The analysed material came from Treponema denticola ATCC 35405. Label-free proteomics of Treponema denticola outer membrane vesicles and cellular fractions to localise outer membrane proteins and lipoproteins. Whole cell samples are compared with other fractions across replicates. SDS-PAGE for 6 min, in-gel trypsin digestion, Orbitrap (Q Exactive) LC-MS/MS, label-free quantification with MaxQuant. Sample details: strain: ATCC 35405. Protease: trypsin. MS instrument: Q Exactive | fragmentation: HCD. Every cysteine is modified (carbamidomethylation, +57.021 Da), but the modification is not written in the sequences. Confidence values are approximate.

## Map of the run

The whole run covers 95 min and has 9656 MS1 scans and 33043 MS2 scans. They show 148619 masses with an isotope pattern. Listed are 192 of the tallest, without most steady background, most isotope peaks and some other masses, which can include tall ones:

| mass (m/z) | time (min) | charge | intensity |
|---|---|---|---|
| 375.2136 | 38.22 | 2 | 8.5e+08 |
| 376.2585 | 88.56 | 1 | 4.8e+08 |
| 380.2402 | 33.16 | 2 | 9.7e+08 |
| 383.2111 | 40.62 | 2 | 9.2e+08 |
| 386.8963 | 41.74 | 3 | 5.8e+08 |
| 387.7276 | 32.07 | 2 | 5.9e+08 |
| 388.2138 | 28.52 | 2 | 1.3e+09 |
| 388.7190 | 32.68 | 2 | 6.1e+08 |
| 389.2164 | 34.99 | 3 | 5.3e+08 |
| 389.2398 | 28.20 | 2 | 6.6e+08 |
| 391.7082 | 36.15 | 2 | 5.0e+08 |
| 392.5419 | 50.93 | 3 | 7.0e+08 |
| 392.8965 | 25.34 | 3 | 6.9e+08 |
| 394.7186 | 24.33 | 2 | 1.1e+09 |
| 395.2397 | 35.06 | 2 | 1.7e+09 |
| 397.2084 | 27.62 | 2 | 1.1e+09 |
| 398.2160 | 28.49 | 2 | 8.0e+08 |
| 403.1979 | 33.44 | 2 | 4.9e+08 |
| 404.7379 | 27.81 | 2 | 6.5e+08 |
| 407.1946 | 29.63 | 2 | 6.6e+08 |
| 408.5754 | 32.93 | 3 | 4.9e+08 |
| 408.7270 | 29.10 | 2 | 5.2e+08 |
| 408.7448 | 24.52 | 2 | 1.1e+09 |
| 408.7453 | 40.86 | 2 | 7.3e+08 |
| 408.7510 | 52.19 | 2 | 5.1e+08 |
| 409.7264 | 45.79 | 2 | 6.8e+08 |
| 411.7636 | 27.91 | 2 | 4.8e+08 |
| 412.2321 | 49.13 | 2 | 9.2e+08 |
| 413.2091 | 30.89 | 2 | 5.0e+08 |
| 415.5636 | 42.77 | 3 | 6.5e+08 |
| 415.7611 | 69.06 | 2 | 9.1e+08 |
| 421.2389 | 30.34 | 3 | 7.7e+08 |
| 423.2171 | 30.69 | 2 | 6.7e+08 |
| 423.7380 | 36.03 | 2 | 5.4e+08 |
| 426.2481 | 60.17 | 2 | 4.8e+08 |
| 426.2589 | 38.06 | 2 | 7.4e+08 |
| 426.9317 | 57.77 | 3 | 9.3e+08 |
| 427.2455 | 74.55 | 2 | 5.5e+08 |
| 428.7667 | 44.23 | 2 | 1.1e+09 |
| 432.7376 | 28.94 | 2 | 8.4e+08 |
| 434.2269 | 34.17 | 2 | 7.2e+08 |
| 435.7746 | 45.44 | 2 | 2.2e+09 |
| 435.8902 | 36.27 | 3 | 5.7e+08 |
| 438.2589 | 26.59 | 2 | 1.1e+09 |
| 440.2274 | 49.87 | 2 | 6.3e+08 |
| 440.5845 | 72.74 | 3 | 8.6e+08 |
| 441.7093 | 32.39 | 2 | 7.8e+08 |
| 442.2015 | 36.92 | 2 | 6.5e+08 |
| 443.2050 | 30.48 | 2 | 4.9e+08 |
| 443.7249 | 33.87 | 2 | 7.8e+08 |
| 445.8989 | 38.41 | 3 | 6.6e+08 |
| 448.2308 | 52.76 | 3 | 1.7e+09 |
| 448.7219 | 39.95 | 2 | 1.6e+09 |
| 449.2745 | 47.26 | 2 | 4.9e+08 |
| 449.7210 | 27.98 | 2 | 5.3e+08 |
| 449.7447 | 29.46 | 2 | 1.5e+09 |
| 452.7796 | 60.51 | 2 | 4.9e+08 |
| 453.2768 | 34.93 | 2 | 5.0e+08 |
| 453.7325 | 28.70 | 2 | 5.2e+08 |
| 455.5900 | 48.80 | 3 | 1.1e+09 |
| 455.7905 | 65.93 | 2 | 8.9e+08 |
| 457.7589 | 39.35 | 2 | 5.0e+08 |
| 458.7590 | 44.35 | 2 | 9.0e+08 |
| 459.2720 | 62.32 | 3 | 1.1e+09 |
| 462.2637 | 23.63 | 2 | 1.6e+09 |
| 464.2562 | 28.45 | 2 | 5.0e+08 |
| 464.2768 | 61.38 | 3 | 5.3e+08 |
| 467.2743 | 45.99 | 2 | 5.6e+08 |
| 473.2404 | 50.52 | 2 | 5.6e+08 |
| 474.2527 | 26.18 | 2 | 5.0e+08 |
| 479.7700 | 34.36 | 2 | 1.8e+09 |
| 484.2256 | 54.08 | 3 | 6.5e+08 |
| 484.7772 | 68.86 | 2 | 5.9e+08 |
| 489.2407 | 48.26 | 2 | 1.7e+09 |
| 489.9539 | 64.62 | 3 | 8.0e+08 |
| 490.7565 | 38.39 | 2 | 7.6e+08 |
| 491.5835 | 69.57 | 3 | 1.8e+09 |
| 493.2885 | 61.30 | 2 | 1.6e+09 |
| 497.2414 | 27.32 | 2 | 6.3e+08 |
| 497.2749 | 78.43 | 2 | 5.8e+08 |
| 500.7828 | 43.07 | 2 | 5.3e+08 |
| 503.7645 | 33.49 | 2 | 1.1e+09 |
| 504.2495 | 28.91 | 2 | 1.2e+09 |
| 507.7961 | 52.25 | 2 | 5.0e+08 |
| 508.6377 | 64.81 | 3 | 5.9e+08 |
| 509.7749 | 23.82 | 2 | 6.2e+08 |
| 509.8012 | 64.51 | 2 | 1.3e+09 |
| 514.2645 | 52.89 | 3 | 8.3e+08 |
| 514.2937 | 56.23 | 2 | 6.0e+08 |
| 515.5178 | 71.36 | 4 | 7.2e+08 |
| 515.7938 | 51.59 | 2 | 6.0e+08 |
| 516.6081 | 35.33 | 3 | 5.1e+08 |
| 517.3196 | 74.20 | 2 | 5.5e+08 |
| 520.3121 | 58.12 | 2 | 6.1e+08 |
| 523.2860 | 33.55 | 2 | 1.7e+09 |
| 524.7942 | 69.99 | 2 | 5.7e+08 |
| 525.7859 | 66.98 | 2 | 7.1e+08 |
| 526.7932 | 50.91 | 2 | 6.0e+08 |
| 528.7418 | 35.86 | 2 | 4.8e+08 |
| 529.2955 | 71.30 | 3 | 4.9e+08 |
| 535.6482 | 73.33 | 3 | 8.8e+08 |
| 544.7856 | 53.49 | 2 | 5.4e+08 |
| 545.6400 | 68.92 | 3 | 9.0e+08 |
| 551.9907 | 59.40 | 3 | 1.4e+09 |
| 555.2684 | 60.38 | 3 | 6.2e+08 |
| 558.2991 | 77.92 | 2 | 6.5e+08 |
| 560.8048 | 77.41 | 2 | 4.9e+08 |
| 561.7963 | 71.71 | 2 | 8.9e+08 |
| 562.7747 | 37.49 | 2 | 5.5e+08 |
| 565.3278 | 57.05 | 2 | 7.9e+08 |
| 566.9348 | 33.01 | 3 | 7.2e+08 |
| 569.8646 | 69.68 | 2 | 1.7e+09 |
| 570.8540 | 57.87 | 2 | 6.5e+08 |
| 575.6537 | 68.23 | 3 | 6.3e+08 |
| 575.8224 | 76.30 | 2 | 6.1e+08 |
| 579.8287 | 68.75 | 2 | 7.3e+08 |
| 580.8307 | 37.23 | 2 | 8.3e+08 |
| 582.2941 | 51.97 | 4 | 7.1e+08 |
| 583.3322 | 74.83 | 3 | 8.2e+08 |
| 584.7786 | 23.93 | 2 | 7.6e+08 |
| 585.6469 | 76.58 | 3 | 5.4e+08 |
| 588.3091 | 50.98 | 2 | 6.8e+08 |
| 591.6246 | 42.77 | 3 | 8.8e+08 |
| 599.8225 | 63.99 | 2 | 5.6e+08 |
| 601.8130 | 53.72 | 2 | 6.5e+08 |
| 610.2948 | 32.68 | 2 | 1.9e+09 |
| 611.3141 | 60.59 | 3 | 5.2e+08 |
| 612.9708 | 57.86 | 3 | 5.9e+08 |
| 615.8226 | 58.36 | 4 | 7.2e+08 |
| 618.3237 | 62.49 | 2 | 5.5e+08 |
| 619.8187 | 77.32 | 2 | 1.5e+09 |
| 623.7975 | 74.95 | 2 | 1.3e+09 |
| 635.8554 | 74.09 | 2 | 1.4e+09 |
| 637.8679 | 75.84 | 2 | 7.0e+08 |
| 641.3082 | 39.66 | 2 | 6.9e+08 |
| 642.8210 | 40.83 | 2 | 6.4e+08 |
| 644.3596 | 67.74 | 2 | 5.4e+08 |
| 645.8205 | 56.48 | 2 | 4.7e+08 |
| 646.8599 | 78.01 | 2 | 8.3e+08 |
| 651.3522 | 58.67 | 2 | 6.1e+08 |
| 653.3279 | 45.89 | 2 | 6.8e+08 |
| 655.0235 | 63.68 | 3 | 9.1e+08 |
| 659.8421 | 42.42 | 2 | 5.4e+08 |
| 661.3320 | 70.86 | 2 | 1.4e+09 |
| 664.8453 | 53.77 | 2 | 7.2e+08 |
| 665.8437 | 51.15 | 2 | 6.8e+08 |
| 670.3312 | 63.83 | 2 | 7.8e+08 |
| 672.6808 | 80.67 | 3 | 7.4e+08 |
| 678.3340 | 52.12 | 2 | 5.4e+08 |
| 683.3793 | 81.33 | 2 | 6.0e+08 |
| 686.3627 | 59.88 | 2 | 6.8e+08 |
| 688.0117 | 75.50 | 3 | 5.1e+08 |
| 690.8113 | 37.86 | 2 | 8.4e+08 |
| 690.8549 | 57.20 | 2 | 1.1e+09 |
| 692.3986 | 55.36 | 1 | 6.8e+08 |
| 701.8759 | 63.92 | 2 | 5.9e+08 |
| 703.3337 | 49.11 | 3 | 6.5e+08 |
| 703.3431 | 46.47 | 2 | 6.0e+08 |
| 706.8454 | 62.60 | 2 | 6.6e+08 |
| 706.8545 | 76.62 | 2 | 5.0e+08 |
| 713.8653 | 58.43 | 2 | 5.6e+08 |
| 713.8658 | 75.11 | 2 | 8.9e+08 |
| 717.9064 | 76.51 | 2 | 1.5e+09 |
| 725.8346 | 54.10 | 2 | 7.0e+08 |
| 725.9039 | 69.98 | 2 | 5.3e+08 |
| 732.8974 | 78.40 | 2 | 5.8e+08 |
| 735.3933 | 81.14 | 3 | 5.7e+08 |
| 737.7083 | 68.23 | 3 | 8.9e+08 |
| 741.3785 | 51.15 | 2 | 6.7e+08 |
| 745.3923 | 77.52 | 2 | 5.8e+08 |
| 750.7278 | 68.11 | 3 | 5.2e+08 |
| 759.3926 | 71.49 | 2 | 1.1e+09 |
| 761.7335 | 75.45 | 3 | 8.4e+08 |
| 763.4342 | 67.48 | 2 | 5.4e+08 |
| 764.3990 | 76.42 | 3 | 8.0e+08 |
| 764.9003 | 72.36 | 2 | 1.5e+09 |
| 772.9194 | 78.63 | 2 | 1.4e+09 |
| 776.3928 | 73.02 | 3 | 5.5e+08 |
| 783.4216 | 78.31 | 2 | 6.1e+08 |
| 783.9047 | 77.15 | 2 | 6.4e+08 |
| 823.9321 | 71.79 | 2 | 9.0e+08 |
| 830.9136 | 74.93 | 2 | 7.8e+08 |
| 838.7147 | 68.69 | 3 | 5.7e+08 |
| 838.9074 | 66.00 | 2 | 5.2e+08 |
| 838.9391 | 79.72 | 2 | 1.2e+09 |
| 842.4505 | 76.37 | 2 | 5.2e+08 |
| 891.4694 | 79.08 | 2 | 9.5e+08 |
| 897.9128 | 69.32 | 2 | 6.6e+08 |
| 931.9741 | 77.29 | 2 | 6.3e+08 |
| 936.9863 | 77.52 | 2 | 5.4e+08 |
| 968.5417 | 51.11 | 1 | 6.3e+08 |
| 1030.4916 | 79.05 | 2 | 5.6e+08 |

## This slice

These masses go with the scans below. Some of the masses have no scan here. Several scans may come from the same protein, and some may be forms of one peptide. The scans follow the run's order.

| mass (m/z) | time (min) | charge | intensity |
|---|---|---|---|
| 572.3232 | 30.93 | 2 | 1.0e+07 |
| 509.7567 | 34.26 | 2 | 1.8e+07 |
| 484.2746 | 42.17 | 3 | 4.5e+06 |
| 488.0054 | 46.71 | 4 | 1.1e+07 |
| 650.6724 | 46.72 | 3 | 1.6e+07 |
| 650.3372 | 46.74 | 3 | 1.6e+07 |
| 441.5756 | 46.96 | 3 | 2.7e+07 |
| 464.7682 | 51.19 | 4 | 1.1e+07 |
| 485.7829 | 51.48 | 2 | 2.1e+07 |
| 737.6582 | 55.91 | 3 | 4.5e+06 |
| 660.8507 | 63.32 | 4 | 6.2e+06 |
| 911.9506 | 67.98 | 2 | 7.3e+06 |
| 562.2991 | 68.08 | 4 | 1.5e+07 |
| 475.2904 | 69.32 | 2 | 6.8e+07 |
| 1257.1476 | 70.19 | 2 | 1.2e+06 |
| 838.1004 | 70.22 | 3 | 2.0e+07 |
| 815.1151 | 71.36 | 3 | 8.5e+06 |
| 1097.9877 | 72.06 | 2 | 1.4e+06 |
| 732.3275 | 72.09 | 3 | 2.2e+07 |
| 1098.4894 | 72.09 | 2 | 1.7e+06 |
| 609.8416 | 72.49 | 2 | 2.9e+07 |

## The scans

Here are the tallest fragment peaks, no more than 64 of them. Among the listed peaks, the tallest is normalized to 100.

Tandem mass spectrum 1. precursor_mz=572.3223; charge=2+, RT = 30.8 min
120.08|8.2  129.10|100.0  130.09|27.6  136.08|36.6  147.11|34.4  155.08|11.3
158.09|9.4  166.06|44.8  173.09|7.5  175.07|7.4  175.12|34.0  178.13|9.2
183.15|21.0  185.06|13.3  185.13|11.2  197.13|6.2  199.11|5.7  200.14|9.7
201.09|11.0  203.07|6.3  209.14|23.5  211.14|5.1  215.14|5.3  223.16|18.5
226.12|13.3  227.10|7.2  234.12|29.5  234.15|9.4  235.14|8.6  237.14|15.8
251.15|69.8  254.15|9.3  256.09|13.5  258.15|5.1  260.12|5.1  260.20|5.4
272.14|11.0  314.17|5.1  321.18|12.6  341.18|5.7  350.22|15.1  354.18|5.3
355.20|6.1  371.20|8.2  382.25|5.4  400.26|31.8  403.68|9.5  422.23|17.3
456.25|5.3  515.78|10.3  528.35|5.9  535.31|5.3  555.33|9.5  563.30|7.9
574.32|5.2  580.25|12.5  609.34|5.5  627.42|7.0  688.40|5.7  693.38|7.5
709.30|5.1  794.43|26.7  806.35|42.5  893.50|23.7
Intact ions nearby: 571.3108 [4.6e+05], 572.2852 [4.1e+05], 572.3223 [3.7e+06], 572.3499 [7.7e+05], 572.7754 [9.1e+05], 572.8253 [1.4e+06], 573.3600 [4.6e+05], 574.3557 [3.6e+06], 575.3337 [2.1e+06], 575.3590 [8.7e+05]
Best hit: IHVTGTITSSK
Estimated confidence: 0.99
Next best: none
Source protein: Transcriptional regulator MntR (TDE_0114, Q73RH4)
Peak assignments: 129.10 = y1-H2O | 130.09 = y1-NH3 | 147.11 = y1 | 223.16 = a2 | 234.15 = y2 | 251.15 = b2 | 258.15 = internal VTG | 260.12 = internal TGT | 321.18 = y3 | 350.22 = b3 | 422.23 = y4 | 515.78 = y10++ | 535.31 = y5 | 609.34 = b6 | 693.38 = y7 | 794.43 = y8 | 893.50 = y9

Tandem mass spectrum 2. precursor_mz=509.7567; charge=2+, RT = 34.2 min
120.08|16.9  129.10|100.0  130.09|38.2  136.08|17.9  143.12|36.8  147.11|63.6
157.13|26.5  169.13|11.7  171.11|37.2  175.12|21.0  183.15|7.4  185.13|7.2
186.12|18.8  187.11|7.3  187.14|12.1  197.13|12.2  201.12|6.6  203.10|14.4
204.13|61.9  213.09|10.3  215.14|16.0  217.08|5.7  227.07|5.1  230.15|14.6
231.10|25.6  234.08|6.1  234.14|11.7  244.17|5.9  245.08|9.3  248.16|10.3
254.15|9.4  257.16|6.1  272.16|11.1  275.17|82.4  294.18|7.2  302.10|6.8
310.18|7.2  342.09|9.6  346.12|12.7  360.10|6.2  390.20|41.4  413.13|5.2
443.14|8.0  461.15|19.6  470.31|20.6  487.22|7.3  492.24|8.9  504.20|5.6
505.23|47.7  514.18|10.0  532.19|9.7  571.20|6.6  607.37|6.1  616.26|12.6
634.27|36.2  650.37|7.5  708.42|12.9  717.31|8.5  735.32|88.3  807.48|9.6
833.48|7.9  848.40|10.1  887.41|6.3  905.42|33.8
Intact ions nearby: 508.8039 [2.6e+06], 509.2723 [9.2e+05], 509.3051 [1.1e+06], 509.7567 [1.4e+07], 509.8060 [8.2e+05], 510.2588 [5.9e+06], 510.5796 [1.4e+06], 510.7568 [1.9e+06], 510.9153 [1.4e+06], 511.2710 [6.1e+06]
Best hit: LGITEDDAGK
Estimated confidence: 0.99
Next best: none
Source protein: Transcriptional regulator MntR (TDE_0114, Q73RH4)
Peak assignments: 129.10 = y1-H2O | 130.09 = y1-NH3 | 143.12 = a2 | 147.11 = y1 | 171.11 = b2 | 186.12 = y2-H2O | 187.11 = y2-NH3 | 187.14 = internal IT-CO | 197.13 = internal IT-H2O | 203.10 = internal TE-CO | 204.13 = y2 | 213.09 = internal TE-H2O | 215.14 = internal IT | 217.08 = internal ED-CO | 227.07 = internal ED-H2O | 231.10 = internal TE | 245.08 = internal ED | 254.15 = internal GIT-H2O | 257.16 = y3-H2O | 272.16 = internal GIT | 275.17 = y3 | 302.10 = internal DDA | 342.09 = internal EDD-H2O | 346.12 = internal TED | 360.10 = internal EDD | 390.20 = y4 | 461.15 = internal TEDD | 487.22 = y5-H2O | 505.23 = y5 | 616.26 = y6-H2O | 634.27 = y6 | 717.31 = y7-H2O | 735.32 = y7 | 848.40 = y8 | 887.41 = y9-H2O | 905.42 = y9
Looks chimeric with: LPVTHPVVR/2 at m/z 509.31, with 175.12 = y1 | 470.31 = y4 | 607.37 = y5 | 708.42 = y6 | 807.48 = y7

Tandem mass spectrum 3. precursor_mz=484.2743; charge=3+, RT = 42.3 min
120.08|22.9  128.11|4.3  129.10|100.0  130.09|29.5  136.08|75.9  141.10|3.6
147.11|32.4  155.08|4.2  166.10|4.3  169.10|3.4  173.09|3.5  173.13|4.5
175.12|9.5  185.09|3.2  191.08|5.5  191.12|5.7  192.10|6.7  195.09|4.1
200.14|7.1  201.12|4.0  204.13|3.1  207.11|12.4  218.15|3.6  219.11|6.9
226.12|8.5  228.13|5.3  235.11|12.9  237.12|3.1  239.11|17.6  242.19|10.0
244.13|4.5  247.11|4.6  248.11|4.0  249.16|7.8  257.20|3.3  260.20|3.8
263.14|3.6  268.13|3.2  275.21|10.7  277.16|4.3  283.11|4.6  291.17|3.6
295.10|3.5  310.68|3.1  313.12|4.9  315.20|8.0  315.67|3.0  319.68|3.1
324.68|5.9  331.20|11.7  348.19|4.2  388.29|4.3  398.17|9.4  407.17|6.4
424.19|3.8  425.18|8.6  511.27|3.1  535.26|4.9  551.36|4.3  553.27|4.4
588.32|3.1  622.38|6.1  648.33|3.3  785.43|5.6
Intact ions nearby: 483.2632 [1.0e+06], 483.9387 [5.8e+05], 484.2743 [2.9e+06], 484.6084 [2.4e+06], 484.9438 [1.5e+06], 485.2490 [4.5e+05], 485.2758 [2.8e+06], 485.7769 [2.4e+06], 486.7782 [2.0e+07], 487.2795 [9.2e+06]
Best hit: HTADKLYAYLKK
Estimated confidence: 0.99
Next best: none
Source protein: Transcriptional regulator MntR (TDE_0114, Q73RH4)
Peak assignments: 129.10 = y1-H2O | 130.09 = y1-NH3 | 136.08 = imm Y | 147.11 = y1 | 239.11 = b2 | 257.20 = y2-H2O | 268.13 = b5-H2O++ | 275.21 = y2 | 324.68 = b6-H2O++ | 348.19 = internal LYA | 388.29 = y3 | 407.17 = b4-H2O | 425.18 = b4 | 535.26 = b5-H2O | 551.36 = y4 | 553.27 = b5

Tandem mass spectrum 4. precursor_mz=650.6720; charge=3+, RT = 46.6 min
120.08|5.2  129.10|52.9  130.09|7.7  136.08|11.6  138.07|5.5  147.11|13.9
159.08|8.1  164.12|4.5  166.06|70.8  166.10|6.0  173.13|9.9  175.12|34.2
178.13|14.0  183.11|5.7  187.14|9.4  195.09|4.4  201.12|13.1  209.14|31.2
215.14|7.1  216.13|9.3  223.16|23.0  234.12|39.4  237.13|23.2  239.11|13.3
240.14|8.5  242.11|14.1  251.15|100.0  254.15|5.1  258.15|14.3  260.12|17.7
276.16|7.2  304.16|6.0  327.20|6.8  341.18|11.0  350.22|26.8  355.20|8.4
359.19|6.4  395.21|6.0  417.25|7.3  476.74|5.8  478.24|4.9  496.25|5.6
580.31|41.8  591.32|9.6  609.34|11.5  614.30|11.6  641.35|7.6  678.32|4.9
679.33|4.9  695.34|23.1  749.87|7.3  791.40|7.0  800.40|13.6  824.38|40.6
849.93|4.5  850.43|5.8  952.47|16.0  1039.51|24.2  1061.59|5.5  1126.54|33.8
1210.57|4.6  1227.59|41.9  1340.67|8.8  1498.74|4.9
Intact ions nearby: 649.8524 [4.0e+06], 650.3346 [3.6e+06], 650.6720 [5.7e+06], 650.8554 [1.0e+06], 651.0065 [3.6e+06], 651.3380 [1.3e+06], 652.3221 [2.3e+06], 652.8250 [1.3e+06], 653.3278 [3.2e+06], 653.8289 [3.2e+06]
Best hit: IHVTGTITSSKEDYLER with an M+1 precursor
Estimated confidence: 0.99
Next best: none
Source protein: Transcriptional regulator MntR (TDE_0114, Q73RH4)
Peak assignments: 136.08 = imm Y | 159.08 = internal TG | 173.13 = internal VT-CO | 175.12 = y1 | 183.11 = internal VT-H2O | 187.14 = internal TI-CO | 201.12 = internal VT | 209.14 = internal HV-CO | 215.14 = internal TI | 216.13 = internal SK | 223.16 = a2 | 237.13 = internal HV | 240.14 = internal KE-H2O | 242.11 = internal TGT-H2O | 251.15 = b2 | 258.15 = internal KE | 260.12 = internal TGT | 304.16 = y2 | 350.22 = b3 | 359.19 = internal VTGT | 395.21 = internal HVTG | 417.25 = y3 | 476.74 = y7++ | 580.31 = y4 | 591.32 = b6-H2O | 609.34 = b6 | 614.30 = y10++ | 695.34 = y5 | 749.87 = y13++ | 791.40 = y14-H2O++ | 800.40 = y14++ | 824.38 = y6 | 849.93 = y15++ | 850.43 = y15++ M+1 | 952.47 = y7 | 1039.51 = y8 | 1126.54 = y9 | 1210.57 = y10-NH3 | 1227.59 = y10 | 1340.67 = y11 | 1498.74 = y13

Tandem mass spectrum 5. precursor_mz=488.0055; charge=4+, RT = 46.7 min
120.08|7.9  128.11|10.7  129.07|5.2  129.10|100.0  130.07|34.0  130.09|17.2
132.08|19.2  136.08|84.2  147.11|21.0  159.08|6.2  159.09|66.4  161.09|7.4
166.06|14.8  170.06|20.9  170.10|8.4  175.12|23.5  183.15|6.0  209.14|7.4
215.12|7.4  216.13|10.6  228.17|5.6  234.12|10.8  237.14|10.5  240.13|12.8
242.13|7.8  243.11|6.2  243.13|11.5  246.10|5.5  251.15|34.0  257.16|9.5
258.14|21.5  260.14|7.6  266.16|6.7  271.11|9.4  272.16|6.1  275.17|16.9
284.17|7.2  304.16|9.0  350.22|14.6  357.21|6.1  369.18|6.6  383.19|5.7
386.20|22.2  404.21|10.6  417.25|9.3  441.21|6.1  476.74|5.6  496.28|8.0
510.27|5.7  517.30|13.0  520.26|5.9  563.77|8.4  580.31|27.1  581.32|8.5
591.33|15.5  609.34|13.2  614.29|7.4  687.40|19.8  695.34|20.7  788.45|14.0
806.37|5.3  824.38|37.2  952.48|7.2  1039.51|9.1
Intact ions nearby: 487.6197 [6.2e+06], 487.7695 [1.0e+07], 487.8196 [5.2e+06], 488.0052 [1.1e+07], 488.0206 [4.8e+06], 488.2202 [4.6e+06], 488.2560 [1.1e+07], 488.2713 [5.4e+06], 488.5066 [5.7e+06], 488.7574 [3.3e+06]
Compared with scan 1, the neutral mass is about 805.36 Da heavier. Shared peaks include scan 1's b2, b3 and b6. Moved by the same mass: scan 1's y1 to 952.48 (y7 here), y2 to 1039.51 (y8 here).
Best hit: IHVTGTITSSKEDYLER
Estimated confidence: 0.99
Next best: none
Source protein: Transcriptional regulator MntR (TDE_0114, Q73RH4)
Peak assignments: 136.08 = imm Y | 175.12 = y1 | 240.13 = internal VTG-H2O | 251.15 = b2 | 258.14 = internal VTG | 272.16 = internal GTI | 304.16 = y2 | 350.22 = b3 | 404.21 = internal TSSK | 417.25 = y3 | 476.74 = y7++ | 520.26 = y8++ | 563.77 = y9++ | 580.31 = y4 | 591.33 = b6-H2O | 609.34 = b6 | 614.29 = y10++ | 695.34 = y5 | 806.37 = y6-H2O | 824.38 = y6 | 952.48 = y7 | 1039.51 = y8

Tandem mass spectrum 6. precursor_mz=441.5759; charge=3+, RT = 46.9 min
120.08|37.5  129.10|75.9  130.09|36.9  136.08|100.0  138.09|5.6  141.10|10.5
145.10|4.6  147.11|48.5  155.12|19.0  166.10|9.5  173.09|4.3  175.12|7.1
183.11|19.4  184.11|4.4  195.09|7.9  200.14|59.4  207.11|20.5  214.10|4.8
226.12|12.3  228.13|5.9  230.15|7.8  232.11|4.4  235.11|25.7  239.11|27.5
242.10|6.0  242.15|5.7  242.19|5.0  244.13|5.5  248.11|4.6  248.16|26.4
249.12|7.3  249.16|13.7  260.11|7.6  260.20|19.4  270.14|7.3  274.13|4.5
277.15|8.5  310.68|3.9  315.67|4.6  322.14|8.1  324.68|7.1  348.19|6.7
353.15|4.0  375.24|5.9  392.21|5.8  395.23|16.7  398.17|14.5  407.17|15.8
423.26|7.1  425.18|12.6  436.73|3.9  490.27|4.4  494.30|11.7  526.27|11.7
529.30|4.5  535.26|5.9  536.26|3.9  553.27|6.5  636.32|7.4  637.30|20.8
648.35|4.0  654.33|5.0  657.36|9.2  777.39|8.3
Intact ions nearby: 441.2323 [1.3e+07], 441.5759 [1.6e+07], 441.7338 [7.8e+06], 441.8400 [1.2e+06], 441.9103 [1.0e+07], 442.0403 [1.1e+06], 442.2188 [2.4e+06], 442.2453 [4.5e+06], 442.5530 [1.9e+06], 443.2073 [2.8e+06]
Compared with scan 3, the neutral mass is about 128.10 Da lighter. The peaks in common include scan 3's b2, b4, b5 and y1. Shifted by that mass: scan 3's y3 to 260.20 (y2 here), y4 to 423.26 (y3 here).
Best hit: HTADKLYAYLK
Estimated confidence: 0.99
Next best: none
Source protein: Transcriptional regulator MntR (TDE_0114, Q73RH4)
Peak assignments: 129.10 = y1-H2O | 130.09 = y1-NH3 | 136.08 = imm Y | 147.11 = y1 | 239.11 = b2 | 242.19 = y2-H2O | 260.20 = y2 | 324.68 = b6-H2O++ | 348.19 = internal LYA | 398.17 = internal YAY | 407.17 = b4-H2O | 423.26 = y3 | 425.18 = b4 | 494.30 = y4 | 535.26 = b5-H2O | 553.27 = b5 | 648.35 = b6-H2O | 657.36 = y5

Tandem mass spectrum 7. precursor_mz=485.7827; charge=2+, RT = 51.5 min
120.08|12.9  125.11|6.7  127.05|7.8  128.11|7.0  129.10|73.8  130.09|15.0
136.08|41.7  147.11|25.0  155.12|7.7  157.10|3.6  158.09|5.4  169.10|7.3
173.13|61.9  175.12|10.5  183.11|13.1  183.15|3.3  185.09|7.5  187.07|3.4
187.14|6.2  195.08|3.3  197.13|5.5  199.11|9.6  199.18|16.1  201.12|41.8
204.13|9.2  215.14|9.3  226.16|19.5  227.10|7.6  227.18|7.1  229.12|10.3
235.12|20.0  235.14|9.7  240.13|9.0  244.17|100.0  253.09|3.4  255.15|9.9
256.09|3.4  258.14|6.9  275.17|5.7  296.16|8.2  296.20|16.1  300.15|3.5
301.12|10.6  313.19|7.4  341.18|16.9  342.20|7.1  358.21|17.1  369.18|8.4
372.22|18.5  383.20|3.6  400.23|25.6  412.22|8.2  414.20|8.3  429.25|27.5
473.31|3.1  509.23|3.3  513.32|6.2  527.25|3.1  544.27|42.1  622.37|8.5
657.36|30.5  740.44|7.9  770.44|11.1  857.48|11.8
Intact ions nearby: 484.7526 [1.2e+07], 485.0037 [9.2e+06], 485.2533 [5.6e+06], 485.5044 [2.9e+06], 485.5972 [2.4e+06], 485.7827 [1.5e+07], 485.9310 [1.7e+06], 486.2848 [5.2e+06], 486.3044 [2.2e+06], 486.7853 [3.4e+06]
Best hit: LSLIDANPK
Estimated confidence: 0.99
Next best: none
Source protein: YbbR-like protein (TDE_1908, Q73LF6)
Peak assignments: 129.10 = y1-H2O | 130.09 = y1-NH3 | 147.11 = y1 | 173.13 = a2 | 183.11 = b2-H2O | 187.07 = internal DA | 199.18 = internal LI-CO | 201.12 = b2 | 226.16 = y2-H2O | 227.18 = internal LI | 229.12 = internal ID | 244.17 = y2 | 296.20 = b3-H2O | 300.15 = internal IDA | 301.12 = internal DAN | 341.18 = y3-NH3 | 342.20 = internal LID | 358.21 = y3 | 412.22 = y4-NH3 | 414.20 = internal IDAN | 429.25 = y4 | 527.25 = y5-NH3 | 544.27 = y5 | 657.36 = y6 | 770.44 = y7 | 857.48 = y8

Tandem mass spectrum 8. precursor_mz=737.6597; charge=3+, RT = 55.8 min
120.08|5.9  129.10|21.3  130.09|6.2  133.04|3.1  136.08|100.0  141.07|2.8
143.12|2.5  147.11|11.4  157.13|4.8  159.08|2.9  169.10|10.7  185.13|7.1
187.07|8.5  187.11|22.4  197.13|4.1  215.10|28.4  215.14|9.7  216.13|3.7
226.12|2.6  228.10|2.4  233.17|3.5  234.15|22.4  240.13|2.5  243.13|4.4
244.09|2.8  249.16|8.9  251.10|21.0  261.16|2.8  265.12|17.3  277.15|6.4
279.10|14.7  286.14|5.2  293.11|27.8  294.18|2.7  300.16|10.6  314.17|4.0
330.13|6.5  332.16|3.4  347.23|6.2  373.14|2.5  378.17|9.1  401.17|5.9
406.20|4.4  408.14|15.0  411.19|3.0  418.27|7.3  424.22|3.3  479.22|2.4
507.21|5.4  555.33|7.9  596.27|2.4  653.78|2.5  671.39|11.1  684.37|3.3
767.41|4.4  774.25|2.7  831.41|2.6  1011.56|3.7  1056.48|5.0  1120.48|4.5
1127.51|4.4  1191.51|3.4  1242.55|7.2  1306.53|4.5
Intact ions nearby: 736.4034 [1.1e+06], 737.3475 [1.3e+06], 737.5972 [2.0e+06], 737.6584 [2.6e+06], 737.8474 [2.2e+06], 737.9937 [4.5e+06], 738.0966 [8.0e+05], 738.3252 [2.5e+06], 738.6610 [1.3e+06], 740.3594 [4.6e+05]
Best hit: VDYEIADVDACEM[Oxidation]EHAISK
Estimated confidence: 0.99
Next best: none
Source protein: Transcriptional regulator MntR (TDE_0114, Q73RH4)
Peak assignments: 129.10 = y1-H2O | 130.09 = y1-NH3 | 133.04 = imm C(cam) | 136.08 = imm Y | 147.11 = y1 | 157.13 = internal IA-CO | 159.08 = internal AD-CO | 185.13 = internal IA | 187.07 = internal AD | 187.11 = a2 | 215.10 = b2 | 215.14 = internal EI-CO | 216.13 = y2-H2O | 234.15 = y2 | 243.13 = internal EI | 251.10 = internal DY-CO | 265.12 = internal YE-CO | 279.10 = internal DY | 286.14 = internal ADV | 293.11 = internal YE | 300.16 = internal IAD | 314.17 = internal EIA | 330.13 = internal DVD | 347.23 = y3 | 378.17 = b3 | 401.17 = internal ADVD | 406.20 = internal YEI | 408.14 = internal DYE | 418.27 = y4 | 507.21 = b4 | 555.33 = y5 | 596.27 = y10++ | 653.78 = y11++ | 684.37 = y6 | 767.41 = y7-CH4SO | 831.41 = y7 | 1056.48 = y9-CH4SO | 1120.48 = y9 | 1127.51 = y10-CH4SO | 1191.51 = y10 | 1242.55 = y11-CH4SO | 1306.53 = y11

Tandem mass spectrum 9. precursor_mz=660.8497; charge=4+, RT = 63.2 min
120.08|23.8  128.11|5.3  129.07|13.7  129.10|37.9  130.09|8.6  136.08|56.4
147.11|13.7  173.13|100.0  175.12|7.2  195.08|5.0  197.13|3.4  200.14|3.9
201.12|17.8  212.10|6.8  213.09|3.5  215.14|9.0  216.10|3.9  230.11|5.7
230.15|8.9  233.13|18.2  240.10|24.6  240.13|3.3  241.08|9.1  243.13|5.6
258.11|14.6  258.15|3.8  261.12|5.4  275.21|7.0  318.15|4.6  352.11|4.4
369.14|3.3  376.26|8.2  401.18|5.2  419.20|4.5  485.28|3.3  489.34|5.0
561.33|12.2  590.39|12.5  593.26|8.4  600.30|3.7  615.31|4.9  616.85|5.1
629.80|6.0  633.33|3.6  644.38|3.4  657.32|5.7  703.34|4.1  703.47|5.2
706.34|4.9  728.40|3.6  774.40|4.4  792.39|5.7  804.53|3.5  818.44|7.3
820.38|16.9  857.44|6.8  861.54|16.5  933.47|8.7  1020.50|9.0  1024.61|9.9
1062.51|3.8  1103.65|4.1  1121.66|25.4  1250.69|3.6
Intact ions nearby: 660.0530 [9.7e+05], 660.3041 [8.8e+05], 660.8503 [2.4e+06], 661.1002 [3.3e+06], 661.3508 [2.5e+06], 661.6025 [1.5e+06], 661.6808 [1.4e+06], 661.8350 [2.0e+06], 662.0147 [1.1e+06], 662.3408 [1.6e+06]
Best hit: SLGGLKEDGYIEQEPYGTITLTKK
Estimated confidence: 0.99
Next best: none
Source protein: Transcriptional regulator MntR (TDE_0114, Q73RH4)
Peak assignments: 129.10 = y1-H2O | 130.09 = y1-NH3 | 136.08 = imm Y | 147.11 = y1 | 173.13 = a2 | 197.13 = internal TI-H2O | 201.12 = b2 | 215.14 = internal TI | 230.11 = internal EQ-CO | 230.15 = a3 | 233.13 = internal PY-CO | 240.10 = internal EQ-H2O | 240.13 = b3-H2O | 243.13 = internal IE | 258.11 = internal EQ | 258.15 = b3 | 261.12 = internal PY | 275.21 = y2 | 318.15 = internal PYG | 376.26 = y3 | 489.34 = y4 | 561.33 = y10++ | 590.39 = y5 | 616.85 = y11-H2O++ | 703.47 = y6 | 804.53 = y7 | 857.44 = b9 | 861.54 = y8 | 1020.50 = b10 | 1024.61 = y9 | 1103.65 = y10-H2O | 1121.66 = y10 | 1250.69 = y11

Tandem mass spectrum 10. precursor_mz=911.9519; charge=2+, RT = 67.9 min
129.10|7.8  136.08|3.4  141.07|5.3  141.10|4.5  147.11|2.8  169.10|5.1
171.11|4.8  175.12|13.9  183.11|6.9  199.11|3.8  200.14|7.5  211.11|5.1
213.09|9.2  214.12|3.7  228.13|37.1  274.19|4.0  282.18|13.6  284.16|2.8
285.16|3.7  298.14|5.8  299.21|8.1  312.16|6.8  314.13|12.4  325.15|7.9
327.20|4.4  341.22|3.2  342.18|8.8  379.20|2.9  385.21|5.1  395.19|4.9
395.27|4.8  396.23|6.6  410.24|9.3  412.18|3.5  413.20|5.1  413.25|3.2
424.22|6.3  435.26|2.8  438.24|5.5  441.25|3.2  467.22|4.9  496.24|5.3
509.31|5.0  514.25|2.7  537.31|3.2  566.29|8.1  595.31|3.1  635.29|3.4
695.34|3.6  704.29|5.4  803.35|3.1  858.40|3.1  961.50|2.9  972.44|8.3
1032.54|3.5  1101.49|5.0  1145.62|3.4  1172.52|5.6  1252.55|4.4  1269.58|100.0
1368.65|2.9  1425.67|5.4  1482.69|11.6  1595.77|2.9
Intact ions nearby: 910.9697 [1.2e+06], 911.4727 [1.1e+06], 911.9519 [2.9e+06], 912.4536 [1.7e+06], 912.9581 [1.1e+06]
Best hit: LNLGGVPAENYEVYER
Estimated confidence: 0.99
Next best: none
Source protein: YbbR-like protein (TDE_1908, Q73LF6)
Peak assignments: 136.08 = imm Y | 141.10 = internal PA-CO | 169.10 = internal PA | 171.11 = internal LG | 175.12 = y1 | 200.14 = a2 | 211.11 = b2-NH3 | 214.12 = internal GGV | 228.13 = b2 | 285.16 = internal NLG | 298.14 = internal PAE | 327.20 = internal LGGV | 341.22 = b3 | 342.18 = internal NLGG | 412.18 = internal PAEN | 438.24 = b5-NH3 | 467.22 = y3 | 537.31 = b6-NH3 | 566.29 = y4 | 635.29 = y10++ | 695.34 = y5 | 704.29 = internal PAENYE | 858.40 = y6 | 972.44 = y7 | 1101.49 = y8 | 1172.52 = y9 | 1252.55 = y10-NH3 | 1269.58 = y10 | 1368.65 = y11 | 1425.67 = y12 | 1482.69 = y13 | 1595.77 = y14

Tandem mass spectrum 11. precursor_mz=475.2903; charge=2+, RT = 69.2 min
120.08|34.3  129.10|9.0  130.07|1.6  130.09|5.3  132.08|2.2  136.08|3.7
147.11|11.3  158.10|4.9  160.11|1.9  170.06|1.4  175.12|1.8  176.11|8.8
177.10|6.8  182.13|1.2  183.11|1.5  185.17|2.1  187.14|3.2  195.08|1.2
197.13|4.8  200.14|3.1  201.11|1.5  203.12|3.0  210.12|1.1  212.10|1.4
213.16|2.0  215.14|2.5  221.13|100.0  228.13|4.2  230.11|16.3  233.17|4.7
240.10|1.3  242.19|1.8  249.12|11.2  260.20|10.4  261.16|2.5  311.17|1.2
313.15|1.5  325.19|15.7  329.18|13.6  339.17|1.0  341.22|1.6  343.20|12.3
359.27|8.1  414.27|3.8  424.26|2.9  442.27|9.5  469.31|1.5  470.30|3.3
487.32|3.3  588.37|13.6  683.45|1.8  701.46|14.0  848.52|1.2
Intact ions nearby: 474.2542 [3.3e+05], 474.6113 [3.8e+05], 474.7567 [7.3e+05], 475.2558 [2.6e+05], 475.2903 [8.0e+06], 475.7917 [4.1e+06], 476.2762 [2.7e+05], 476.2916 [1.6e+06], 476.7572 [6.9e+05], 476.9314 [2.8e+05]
Best hit: TFLTQVLK
Estimated confidence: 0.99
Next best: none
Source protein: Transcriptional regulator MntR (TDE_0114, Q73RH4)
Peak assignments: 120.08 = imm F | 129.10 = y1-H2O | 130.09 = y1-NH3 | 147.11 = y1 | 185.17 = internal VL-CO | 187.14 = internal LT-CO | 197.13 = internal LT-H2O | 200.14 = internal QV-CO | 212.10 = internal TQ-H2O | 213.16 = internal VL | 215.14 = internal LT | 221.13 = a2 | 228.13 = internal QV | 230.11 = internal TQ | 233.17 = internal FL-CO | 242.19 = y2-H2O | 249.12 = b2 | 260.20 = y2 | 261.16 = internal FL | 311.17 = internal TQV-H2O | 325.19 = internal LTQ-H2O | 329.18 = internal TQV | 341.22 = internal QVL | 343.20 = internal LTQ | 359.27 = y3 | 442.27 = internal LTQV | 469.31 = y4-H2O | 470.30 = y4-NH3 | 487.32 = y4 | 588.37 = y5 | 683.45 = y6-H2O | 701.46 = y6 | 848.52 = y7

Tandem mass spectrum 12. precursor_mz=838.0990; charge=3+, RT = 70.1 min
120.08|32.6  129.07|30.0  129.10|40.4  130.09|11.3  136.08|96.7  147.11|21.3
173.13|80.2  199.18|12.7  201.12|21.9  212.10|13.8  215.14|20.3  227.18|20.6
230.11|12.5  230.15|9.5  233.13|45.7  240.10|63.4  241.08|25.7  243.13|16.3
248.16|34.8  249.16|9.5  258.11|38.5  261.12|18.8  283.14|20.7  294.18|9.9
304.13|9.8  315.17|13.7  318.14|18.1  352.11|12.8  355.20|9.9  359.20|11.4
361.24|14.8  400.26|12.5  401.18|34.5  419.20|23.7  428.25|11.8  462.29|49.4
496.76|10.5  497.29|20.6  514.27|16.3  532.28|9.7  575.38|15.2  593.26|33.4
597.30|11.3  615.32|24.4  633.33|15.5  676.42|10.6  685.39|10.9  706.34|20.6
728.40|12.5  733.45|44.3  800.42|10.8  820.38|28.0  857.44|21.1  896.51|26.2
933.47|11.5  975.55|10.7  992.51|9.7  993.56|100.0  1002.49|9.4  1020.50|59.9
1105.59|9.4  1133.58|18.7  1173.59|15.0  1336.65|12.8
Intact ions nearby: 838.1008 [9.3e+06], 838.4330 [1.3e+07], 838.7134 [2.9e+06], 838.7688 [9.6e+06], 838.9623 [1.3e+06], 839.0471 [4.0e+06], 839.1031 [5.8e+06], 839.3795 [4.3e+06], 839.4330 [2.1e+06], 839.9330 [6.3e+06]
Relative to scan 9, the neutral mass is about 128.09 Da lighter. The peaks in common include scan 9's b2, b9, b10 and y1. Moved by the same mass: scan 9's y3 to 248.16 (y2 here), y4 to 361.24 (y3 here), y5 to 462.29 (y4 here), y6 to 575.38 (y5 here), y7 to 676.42 (y6 here).
Best hit: SLGGLKEDGYIEQEPYGTITLTK
Estimated confidence: 0.99
Next best: none
Source protein: Transcriptional regulator MntR (TDE_0114, Q73RH4)
Peak assignments: 129.10 = y1-H2O | 130.09 = y1-NH3 | 136.08 = imm Y | 147.11 = y1 | 173.13 = a2 | 201.12 = b2 | 215.14 = internal TI | 230.11 = internal EQ-CO | 230.15 = a3 | 233.13 = internal PY-CO | 240.10 = internal EQ-H2O | 243.13 = internal IE | 248.16 = y2 | 258.11 = internal EQ | 261.12 = internal PY | 315.17 = b4 | 318.14 = internal PYG | 361.24 = y3 | 400.26 = a5 | 419.20 = internal PYGT | 428.25 = b5 | 462.29 = y4 | 497.29 = y9++ | 532.28 = internal PYGTI | 575.38 = y5 | 633.33 = internal PYGTIT | 676.42 = y6 | 685.39 = b7 | 733.45 = y7 | 800.42 = b8 | 857.44 = b9 | 896.51 = y8 | 975.55 = y9-H2O | 992.51 = a10 | 993.56 = y9 | 1002.49 = b10-H2O | 1020.50 = b10 | 1105.59 = y10-NH3 | 1133.58 = b11

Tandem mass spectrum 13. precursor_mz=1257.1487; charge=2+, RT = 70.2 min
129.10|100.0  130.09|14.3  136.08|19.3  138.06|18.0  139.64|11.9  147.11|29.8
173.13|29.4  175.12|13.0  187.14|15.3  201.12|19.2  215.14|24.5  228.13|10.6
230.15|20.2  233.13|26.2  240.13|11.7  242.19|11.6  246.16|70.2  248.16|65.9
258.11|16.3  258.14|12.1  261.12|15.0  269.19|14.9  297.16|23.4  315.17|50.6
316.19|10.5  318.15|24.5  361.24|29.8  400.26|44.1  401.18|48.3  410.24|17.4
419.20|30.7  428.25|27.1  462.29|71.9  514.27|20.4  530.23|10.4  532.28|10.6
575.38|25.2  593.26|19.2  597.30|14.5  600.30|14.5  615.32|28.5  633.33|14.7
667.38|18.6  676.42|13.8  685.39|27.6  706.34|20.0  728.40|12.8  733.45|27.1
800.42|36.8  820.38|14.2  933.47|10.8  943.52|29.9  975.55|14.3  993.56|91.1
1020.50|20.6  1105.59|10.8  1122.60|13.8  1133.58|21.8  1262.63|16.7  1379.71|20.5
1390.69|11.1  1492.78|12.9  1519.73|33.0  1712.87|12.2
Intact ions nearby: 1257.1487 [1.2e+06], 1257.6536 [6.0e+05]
Best hit: SLGGLKEDGYIEQEPYGTITLTK with an M+1 precursor
Estimated confidence: 0.99
Next best: none
Source protein: Transcriptional regulator MntR (TDE_0114, Q73RH4)
Peak assignments: 129.10 = y1-H2O | 130.09 = y1-NH3 | 136.08 = imm Y | 147.11 = y1 | 173.13 = a2 | 187.14 = internal TI-CO | 201.12 = b2 | 215.14 = internal TI | 228.13 = internal LGG | 230.15 = a3 | 233.13 = internal PY-CO | 240.13 = b3-H2O | 242.19 = internal LK | 248.16 = y2 | 258.11 = internal EQ | 258.14 = b3 | 261.12 = internal PY | 297.16 = b4-H2O | 315.17 = b4 | 318.15 = internal PYG | 361.24 = y3 | 400.26 = a5 | 410.24 = b5-H2O | 419.20 = internal PYGT | 428.25 = b5 | 462.29 = y4 | 532.28 = internal PYGTI | 575.38 = y5 | 633.33 = internal PYGTIT | 667.38 = b7-H2O | 676.42 = y6 | 685.39 = b7 | 733.45 = y7 | 800.42 = b8 | 975.55 = y9-H2O | 993.56 = y9 | 1020.50 = b10 | 1105.59 = a11 | 1122.60 = y10 | 1133.58 = b11 | 1262.63 = b12 | 1379.71 = y12 | 1390.69 = b13 | 1492.78 = y13 | 1519.73 = b14 | 1712.87 = y15

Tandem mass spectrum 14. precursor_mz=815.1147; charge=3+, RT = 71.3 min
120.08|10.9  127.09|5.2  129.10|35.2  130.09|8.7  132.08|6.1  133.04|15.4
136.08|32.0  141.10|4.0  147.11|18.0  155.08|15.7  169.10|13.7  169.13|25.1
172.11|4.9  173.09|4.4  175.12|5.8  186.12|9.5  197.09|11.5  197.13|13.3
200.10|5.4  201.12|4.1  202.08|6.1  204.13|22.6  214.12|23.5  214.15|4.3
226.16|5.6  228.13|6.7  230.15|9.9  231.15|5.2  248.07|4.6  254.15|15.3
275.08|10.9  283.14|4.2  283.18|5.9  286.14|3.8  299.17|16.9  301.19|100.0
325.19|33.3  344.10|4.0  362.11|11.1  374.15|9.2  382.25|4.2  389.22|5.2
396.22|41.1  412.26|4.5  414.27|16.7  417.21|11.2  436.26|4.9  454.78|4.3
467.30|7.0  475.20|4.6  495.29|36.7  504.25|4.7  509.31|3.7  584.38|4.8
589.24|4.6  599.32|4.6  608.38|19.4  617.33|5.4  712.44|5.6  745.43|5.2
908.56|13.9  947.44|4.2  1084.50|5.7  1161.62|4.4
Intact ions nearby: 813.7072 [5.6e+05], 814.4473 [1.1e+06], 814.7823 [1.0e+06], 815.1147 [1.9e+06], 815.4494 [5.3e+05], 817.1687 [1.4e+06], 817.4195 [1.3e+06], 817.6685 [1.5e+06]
Best hit: VNCSNITKPGVYSLPVQAVIPGK with an M+2 precursor
Estimated confidence: 0.90
Next best: none
Source protein: YbbR-like protein (TDE_1908, Q73LF6)
Peak assignments: 129.10 = y1-H2O | 130.09 = y1-NH3 | 133.04 = imm C(cam) | 136.08 = imm Y | 147.11 = y1 | 186.12 = a2 | 197.09 = b2-NH3 | 204.13 = y2 | 214.12 = b2 | 254.15 = internal PGV | 283.18 = y3-H2O | 299.17 = internal VQA | 301.19 = y3 | 325.19 = internal PVQ | 344.10 = internal NCS-H2O | 362.11 = internal NCS | 374.15 = b3 | 382.25 = internal KPGV | 396.22 = internal PVQA | 412.26 = internal QAVI | 414.27 = y4 | 417.21 = internal PGVY | 454.78 = y9++ | 475.20 = internal CSNI | 495.29 = internal PVQAV | 504.25 = internal PGVYS | 584.38 = y6 | 608.38 = internal PVQAVI | 617.33 = internal PGVYSL | 712.44 = y7 | 908.56 = y9

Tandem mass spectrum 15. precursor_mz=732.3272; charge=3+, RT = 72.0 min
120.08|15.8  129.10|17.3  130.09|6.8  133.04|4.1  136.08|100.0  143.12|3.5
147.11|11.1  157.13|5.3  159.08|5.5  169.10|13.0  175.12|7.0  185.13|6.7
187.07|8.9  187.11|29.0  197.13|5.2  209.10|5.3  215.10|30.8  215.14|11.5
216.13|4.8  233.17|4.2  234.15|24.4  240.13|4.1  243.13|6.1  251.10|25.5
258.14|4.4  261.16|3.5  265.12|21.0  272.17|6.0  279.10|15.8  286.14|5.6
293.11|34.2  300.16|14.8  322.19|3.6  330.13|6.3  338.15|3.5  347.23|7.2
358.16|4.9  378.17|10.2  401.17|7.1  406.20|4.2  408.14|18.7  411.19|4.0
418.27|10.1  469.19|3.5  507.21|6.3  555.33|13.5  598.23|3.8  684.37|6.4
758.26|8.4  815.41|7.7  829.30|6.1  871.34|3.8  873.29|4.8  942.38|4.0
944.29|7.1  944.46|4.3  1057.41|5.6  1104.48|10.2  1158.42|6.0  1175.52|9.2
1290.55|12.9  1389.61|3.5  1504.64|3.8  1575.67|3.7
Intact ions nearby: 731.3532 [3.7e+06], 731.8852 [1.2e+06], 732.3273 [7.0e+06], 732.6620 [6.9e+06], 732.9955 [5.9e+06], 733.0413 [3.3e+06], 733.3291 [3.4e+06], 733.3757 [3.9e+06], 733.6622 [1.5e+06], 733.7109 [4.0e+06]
Compared with scan 8, the neutral mass is about 16.00 Da lighter. The peaks in common include scan 8's b3, b4, y1, y2, y3, y4, y5 and y6. Shifted by that mass: that scan's y7 to 815.41, y9 to 1104.48, y10 to 1175.52, y11 to 1290.55.
Best hit: VDYEIADVDACEMEHAISK
Estimated confidence: 0.99
Next best: none
Source protein: Transcriptional regulator MntR (TDE_0114, Q73RH4)
Peak assignments: 129.10 = y1-H2O | 130.09 = y1-NH3 | 133.04 = imm C(cam) | 136.08 = imm Y | 147.11 = y1 | 157.13 = internal IA-CO | 159.08 = internal AD-CO | 185.13 = internal IA | 187.07 = internal AD | 187.11 = a2 | 209.10 = internal HA | 215.10 = b2 | 215.14 = internal EI-CO | 216.13 = y2-H2O | 234.15 = y2 | 243.13 = internal EI | 251.10 = internal DY-CO | 265.12 = internal YE-CO | 279.10 = internal DY | 286.14 = internal ADV | 293.11 = internal YE | 300.16 = internal IAD | 322.19 = internal HAI | 330.13 = internal DVD | 338.15 = internal EHA | 347.23 = y3 | 378.17 = b3 | 401.17 = internal ADVD | 406.20 = internal YEI | 408.14 = internal DYE | 418.27 = y4 | 469.19 = internal MEHA | 507.21 = b4 | 555.33 = y5 | 684.37 = y6 | 815.41 = y7 | 944.46 = y8 | 1104.48 = y9 | 1175.52 = y10 | 1290.55 = y11 | 1389.61 = y12 | 1504.64 = y13 | 1575.67 = y14

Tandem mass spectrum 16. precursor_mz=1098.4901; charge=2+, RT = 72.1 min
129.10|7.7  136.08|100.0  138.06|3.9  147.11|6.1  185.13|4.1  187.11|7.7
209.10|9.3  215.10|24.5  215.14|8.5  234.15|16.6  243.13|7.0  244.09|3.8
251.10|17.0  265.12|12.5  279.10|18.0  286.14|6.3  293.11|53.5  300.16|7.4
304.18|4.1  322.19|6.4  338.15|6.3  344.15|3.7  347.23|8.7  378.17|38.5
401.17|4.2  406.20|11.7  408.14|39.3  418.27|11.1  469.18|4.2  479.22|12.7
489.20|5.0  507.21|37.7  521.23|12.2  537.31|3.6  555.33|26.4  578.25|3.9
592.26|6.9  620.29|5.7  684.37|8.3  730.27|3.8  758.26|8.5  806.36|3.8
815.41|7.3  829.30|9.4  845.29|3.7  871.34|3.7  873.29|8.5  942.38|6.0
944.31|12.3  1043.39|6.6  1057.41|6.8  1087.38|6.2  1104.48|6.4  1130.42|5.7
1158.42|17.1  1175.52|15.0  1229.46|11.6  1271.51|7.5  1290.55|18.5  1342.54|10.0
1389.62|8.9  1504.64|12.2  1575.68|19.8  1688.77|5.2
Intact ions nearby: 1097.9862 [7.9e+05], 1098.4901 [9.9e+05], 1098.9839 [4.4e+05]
Best hit: VDYEIADVDACEMEHAISK with an M+1 precursor
Estimated confidence: 0.99
Next best: none
Source protein: Transcriptional regulator MntR (TDE_0114, Q73RH4)
Peak assignments: 129.10 = y1-H2O | 136.08 = imm Y | 147.11 = y1 | 185.13 = internal IA | 187.11 = a2 | 209.10 = internal HA | 215.10 = b2 | 215.14 = internal EI-CO | 234.15 = y2 | 243.13 = internal EI | 251.10 = internal DY-CO | 265.12 = internal YE-CO | 279.10 = internal DY | 286.14 = internal ADV | 293.11 = internal YE | 300.16 = internal IAD | 322.19 = internal HAI | 338.15 = internal EHA | 347.23 = y3 | 378.17 = b3 | 401.17 = internal ADVD | 406.20 = internal YEI | 408.14 = internal DYE | 418.27 = y4 | 469.18 = internal MEHA | 489.20 = b4-H2O | 507.21 = b4 | 521.23 = internal DYEI | 537.31 = y5-H2O | 555.33 = y5 | 620.29 = b5 | 684.37 = y6 | 806.36 = b7 | 815.41 = y7 | 1104.48 = y9 | 1175.52 = y10 | 1290.55 = y11 | 1389.62 = y12 | 1504.64 = y13 | 1575.68 = y14 | 1688.77 = y15

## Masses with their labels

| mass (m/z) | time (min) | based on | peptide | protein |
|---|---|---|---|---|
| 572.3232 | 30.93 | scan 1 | IHVTGTITSSK | Transcriptional regulator MntR (Q73RH4) |
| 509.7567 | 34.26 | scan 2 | LGITEDDAGK | Transcriptional regulator MntR (Q73RH4) |
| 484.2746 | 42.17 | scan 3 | HTADKLYAYLKK | Transcriptional regulator MntR (Q73RH4) |
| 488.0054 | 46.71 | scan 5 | IHVTGTITSSKEDYLER | Transcriptional regulator MntR (Q73RH4) |
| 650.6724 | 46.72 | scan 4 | IHVTGTITSSKEDYLER with an M+1 precursor | Transcriptional regulator MntR (Q73RH4) |
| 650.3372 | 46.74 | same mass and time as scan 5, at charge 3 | IHVTGTITSSKEDYLER | Transcriptional regulator MntR (Q73RH4) |
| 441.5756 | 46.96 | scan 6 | HTADKLYAYLK | Transcriptional regulator MntR (Q73RH4) |
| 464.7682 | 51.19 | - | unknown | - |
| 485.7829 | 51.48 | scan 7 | LSLIDANPK | YbbR-like protein (Q73LF6) |
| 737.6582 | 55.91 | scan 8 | VDYEIADVDACEM[Oxidation]EHAISK | Transcriptional regulator MntR (Q73RH4) |
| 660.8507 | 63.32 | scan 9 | SLGGLKEDGYIEQEPYGTITLTKK | Transcriptional regulator MntR (Q73RH4) |
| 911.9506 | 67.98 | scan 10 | LNLGGVPAENYEVYER | YbbR-like protein (Q73LF6) |
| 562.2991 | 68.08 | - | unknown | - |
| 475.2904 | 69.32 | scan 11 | TFLTQVLK | Transcriptional regulator MntR (Q73RH4) |
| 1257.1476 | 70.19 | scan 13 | SLGGLKEDGYIEQEPYGTITLTK with an M+1 precursor | Transcriptional regulator MntR (Q73RH4) |
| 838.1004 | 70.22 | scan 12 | SLGGLKEDGYIEQEPYGTITLTK | Transcriptional regulator MntR (Q73RH4) |
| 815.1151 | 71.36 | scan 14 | VNCSNITKPGVYSLPVQAVIPGK with an M+2 precursor | YbbR-like protein (Q73LF6) |
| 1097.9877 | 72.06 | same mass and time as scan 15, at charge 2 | VDYEIADVDACEMEHAISK | Transcriptional regulator MntR (Q73RH4) |
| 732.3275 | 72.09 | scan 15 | VDYEIADVDACEMEHAISK | Transcriptional regulator MntR (Q73RH4) |
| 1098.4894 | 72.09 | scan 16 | VDYEIADVDACEMEHAISK with an M+1 precursor | Transcriptional regulator MntR (Q73RH4) |
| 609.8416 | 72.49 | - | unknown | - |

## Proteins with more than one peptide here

- Scans 1, 2, 3, 4, 5, 6, 8, 9, 11, 12, 13, 15 and 16: 9 peptides of Transcriptional regulator MntR (TDE_0114, Q73RH4). These scans cover residues 5-21, 51-74 and 91-139 of its 139 residues.
- Scans 7, 10 and 14: 3 peptides of YbbR-like protein (TDE_1908, Q73LF6). These scans cover residues 140-155 and 273-304 of its 319 residues.